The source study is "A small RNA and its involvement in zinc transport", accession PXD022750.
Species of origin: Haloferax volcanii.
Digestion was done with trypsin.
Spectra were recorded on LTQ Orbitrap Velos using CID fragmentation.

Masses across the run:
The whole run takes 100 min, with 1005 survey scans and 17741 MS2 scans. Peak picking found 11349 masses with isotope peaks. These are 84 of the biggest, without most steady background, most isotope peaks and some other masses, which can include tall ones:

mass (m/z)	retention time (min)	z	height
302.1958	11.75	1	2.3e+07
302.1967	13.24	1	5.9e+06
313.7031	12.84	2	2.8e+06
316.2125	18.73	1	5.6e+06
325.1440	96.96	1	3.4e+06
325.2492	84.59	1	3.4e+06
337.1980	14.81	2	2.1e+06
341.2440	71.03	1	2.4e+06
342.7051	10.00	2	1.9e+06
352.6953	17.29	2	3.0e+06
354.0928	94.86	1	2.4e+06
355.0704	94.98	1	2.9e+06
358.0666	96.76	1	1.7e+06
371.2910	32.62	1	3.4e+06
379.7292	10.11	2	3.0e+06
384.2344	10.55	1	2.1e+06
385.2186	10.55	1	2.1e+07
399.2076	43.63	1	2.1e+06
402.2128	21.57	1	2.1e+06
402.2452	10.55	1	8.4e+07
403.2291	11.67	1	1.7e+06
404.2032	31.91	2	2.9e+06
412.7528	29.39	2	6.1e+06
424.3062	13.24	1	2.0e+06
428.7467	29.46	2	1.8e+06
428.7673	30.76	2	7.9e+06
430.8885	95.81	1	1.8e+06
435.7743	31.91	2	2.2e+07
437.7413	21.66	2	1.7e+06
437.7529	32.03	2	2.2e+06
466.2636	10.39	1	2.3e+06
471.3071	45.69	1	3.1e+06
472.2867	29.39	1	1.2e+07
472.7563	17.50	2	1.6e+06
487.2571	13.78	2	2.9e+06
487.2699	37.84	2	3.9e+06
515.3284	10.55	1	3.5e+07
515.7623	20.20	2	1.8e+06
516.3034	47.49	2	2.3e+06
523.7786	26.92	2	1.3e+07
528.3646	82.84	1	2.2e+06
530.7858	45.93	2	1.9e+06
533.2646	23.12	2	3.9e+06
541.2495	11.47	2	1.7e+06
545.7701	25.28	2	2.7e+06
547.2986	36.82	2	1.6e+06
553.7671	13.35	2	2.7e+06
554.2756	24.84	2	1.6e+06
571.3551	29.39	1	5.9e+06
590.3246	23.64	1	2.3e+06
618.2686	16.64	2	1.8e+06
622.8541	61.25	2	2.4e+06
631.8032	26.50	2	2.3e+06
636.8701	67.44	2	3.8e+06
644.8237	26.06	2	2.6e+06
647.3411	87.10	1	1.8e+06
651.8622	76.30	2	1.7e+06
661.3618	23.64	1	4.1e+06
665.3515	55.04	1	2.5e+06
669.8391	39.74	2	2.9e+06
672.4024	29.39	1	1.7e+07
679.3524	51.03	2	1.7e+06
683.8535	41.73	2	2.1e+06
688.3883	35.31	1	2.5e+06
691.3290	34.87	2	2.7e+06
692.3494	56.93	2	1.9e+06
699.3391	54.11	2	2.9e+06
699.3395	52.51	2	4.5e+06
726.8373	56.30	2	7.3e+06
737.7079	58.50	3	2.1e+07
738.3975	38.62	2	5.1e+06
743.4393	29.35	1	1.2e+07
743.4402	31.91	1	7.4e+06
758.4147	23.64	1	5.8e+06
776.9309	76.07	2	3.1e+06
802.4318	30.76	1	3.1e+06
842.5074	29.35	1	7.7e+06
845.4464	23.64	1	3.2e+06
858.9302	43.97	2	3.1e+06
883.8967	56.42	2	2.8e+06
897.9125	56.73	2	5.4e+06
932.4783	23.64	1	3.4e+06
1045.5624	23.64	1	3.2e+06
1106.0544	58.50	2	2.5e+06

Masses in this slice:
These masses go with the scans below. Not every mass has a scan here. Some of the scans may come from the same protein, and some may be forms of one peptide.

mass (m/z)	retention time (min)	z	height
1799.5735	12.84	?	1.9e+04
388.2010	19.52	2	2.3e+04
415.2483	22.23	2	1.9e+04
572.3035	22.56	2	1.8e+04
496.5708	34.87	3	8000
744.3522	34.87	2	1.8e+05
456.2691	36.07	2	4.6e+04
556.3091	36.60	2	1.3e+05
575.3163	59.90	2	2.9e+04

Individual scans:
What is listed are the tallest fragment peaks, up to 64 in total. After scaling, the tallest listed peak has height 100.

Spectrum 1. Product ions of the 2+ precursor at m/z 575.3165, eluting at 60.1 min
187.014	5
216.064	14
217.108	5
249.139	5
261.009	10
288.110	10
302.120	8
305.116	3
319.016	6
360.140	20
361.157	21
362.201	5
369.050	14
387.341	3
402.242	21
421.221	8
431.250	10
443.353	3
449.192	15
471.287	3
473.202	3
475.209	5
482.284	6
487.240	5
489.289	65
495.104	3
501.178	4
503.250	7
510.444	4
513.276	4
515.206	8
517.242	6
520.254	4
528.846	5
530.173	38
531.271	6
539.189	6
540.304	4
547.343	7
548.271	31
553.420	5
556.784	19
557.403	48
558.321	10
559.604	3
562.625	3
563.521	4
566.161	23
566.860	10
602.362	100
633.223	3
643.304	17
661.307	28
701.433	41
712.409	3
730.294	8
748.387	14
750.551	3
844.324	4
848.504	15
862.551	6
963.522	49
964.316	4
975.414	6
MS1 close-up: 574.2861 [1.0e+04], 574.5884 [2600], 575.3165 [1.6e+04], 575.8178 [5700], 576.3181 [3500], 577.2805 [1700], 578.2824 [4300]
Marked peaks: y(3) 402.242 | b(4) 449.192 | y(8)++ 482.284 | y(4) 489.289 | b(5) 548.271 | y(5) 602.362 | y(6) 701.433 | b(7) 748.387 | y(7) 848.504 | y(8) 963.522
Rank 1: SVDFVLSNLR (almost certain)
Protein: DUF7847 domain-containing protein (G3A49_01505, A0A6C0UQN1)

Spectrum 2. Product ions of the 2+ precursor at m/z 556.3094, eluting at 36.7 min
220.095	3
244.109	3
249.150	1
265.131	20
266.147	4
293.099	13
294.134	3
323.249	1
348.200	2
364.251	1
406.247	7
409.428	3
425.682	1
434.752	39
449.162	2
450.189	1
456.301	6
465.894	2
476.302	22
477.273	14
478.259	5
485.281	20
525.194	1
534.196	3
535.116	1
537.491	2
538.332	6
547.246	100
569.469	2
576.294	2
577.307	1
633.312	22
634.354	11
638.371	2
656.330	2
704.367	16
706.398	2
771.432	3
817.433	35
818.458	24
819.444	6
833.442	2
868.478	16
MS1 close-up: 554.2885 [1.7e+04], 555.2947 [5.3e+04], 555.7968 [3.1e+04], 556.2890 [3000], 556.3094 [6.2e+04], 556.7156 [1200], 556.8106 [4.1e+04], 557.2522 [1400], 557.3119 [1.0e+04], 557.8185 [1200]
Marked peaks: y(8)++ 434.752 | y(4) 456.301 | y(9)++ 485.281 | b(7) 656.330 | y(7) 771.432 | y(8) 868.478
Rank 1: AATPSDLPAIR (highly likely)
Protein: N-acetyltransferase (FQA18_15130, A0A6C0UWZ8)

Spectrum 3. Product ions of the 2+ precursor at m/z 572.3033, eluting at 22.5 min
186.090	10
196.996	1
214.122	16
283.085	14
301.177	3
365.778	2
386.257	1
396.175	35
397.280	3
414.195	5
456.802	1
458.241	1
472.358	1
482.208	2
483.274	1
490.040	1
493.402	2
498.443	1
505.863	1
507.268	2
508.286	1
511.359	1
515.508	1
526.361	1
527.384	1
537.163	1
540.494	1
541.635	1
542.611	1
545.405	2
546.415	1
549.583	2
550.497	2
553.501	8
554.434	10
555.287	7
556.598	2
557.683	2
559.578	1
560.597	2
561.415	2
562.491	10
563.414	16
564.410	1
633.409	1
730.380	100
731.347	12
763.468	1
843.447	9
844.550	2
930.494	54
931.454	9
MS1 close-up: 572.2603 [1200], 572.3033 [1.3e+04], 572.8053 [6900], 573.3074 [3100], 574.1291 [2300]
Marked peaks: b(2) 214.122 | y(4)-NH3 458.241 | y(7) 730.380 | y(8) 843.447 | y(9) 930.494
Rank 1: NVSIPASQAEK (highly likely)
Protein: Glutamine synthetase (glnA, P43386)

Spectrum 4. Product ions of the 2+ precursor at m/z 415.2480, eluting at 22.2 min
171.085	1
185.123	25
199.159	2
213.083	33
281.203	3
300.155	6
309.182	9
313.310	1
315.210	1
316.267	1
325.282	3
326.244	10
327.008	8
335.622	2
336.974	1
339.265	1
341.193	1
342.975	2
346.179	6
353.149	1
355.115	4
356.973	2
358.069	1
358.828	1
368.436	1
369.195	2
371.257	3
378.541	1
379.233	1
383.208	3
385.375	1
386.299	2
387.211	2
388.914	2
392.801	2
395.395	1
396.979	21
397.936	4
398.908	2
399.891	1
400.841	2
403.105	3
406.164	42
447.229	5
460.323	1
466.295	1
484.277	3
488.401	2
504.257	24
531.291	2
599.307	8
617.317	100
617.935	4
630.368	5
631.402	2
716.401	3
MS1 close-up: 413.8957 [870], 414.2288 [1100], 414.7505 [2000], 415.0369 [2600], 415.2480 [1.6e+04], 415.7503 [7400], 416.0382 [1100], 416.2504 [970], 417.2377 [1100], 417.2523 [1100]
Marked peaks: y(6)-H2O++ 300.155 | y(6)++ 309.182 | b(3) 326.244 | y(3) 346.179 | y(4) 447.229 | b(5)-H2O 466.295 | y(5) 504.257 | y(6)-H2O 599.307 | y(6) 617.317 | y(7) 716.401
Rank 1: IVLGTGNR (almost certain)
Protein: NH(3)-dependent NAD(+) synthetase (nadE, A0A384KQE0)

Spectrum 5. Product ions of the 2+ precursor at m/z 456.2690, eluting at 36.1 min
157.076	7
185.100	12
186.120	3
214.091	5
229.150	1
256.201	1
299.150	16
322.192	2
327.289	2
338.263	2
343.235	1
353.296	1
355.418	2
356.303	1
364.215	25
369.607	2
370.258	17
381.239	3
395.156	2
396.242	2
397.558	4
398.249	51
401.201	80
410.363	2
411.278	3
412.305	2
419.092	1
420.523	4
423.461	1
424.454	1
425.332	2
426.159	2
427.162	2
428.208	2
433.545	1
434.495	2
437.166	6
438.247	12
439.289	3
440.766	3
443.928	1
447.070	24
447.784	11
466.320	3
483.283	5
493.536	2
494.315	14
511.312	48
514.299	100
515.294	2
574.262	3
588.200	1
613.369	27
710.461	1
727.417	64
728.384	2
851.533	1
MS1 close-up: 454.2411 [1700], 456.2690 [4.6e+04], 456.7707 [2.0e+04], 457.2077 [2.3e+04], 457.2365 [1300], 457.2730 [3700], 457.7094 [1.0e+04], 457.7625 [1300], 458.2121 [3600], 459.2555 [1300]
Marked peaks: y(6)++ 364.215 | b(4) 398.249 | y(3) 401.201 | b(5)-NH3 494.315 | b(5) 511.312 | y(4) 514.299 | y(4) M+1 515.294 | y(5) 613.369 | y(6) 727.417
Rank 1: ALNVLPER (highly likely)
Protein: Translation initiation factor IF-2 subunit beta (JK351_08195, A0A8T5CAQ3)

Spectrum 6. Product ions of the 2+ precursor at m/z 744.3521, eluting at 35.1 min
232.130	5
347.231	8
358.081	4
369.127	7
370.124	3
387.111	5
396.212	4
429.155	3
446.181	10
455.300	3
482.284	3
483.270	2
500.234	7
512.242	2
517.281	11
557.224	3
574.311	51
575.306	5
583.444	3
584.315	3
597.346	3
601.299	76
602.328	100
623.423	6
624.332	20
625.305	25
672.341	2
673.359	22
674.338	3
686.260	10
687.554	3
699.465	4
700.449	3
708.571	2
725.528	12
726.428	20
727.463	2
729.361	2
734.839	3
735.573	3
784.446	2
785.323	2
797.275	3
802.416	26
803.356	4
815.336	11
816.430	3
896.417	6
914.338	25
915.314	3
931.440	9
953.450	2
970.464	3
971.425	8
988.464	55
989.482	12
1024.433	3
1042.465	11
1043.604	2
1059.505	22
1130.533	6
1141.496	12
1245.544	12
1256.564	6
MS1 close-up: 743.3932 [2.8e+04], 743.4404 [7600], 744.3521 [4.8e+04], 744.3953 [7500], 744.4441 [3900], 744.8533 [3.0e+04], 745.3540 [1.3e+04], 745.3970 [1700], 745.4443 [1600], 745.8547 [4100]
Marked peaks: b(5) 500.234 | y(5) 517.281 | y(7) 673.359 | y(8) 802.416 | b(8) 815.336 | b(9)-H2O 896.417 | y(9) 931.440 | y(10)-H2O 970.464 | b(10) 971.425 | y(10) 988.464 | y(10) M+1 989.482 | b(11)-H2O 1024.433 | b(11) 1042.465 | y(11) 1059.505 | y(12) 1130.533 | y(13) 1245.544 | b(13) 1256.564
Rank 1: IEDAAGEEVGAVDGR (almost certain)
Protein: Uncharacterized protein (JK351_12810, A0A8T5D127)

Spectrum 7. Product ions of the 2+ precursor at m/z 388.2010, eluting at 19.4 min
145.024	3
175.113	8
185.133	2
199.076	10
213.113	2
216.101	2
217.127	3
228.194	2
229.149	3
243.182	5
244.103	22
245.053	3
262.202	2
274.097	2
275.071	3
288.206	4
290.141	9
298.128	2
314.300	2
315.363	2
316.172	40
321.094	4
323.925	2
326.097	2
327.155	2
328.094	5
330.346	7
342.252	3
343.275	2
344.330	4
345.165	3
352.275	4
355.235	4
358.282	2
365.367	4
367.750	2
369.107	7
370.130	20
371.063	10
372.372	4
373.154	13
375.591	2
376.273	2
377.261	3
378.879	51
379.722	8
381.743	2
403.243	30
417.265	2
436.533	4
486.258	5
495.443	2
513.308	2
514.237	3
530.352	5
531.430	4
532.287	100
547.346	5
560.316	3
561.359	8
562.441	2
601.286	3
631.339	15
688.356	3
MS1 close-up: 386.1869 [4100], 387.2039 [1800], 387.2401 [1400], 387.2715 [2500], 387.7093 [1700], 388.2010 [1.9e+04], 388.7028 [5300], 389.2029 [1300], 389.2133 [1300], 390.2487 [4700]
Marked peaks: y(1) 175.113 | y(2) 290.141 | y(5)++ 316.172 | y(3) 403.243 | b(5) 486.258 | y(4) 532.287 | b(6) 601.286 | y(5) 631.339 | y(6) 688.356
Rank 1: SGVELDR (almost certain)
Protein: Flagellar hook-basal body complex protein FliE (fliE, A0A558GAD8)

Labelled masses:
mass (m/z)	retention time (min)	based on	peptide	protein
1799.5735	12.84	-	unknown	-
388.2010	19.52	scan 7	SGVELDR	fliE
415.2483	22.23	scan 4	IVLGTGNR	nadE
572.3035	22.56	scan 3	NVSIPASQAEK	glnA
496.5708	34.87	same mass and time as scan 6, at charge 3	IEDAAGEEVGAVDGR	Uncharacterized protein (A0A8T5D127)
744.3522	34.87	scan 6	IEDAAGEEVGAVDGR	Uncharacterized protein (A0A8T5D127)
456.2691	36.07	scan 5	ALNVLPER	Translation initiation factor IF-2 subunit beta (A0A8T5CAQ3)
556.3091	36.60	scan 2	AATPSDLPAIR	N-acetyltransferase (A0A6C0UWZ8)
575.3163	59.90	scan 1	SVDFVLSNLR	DUF7847 domain-containing protein (A0A6C0UQN1)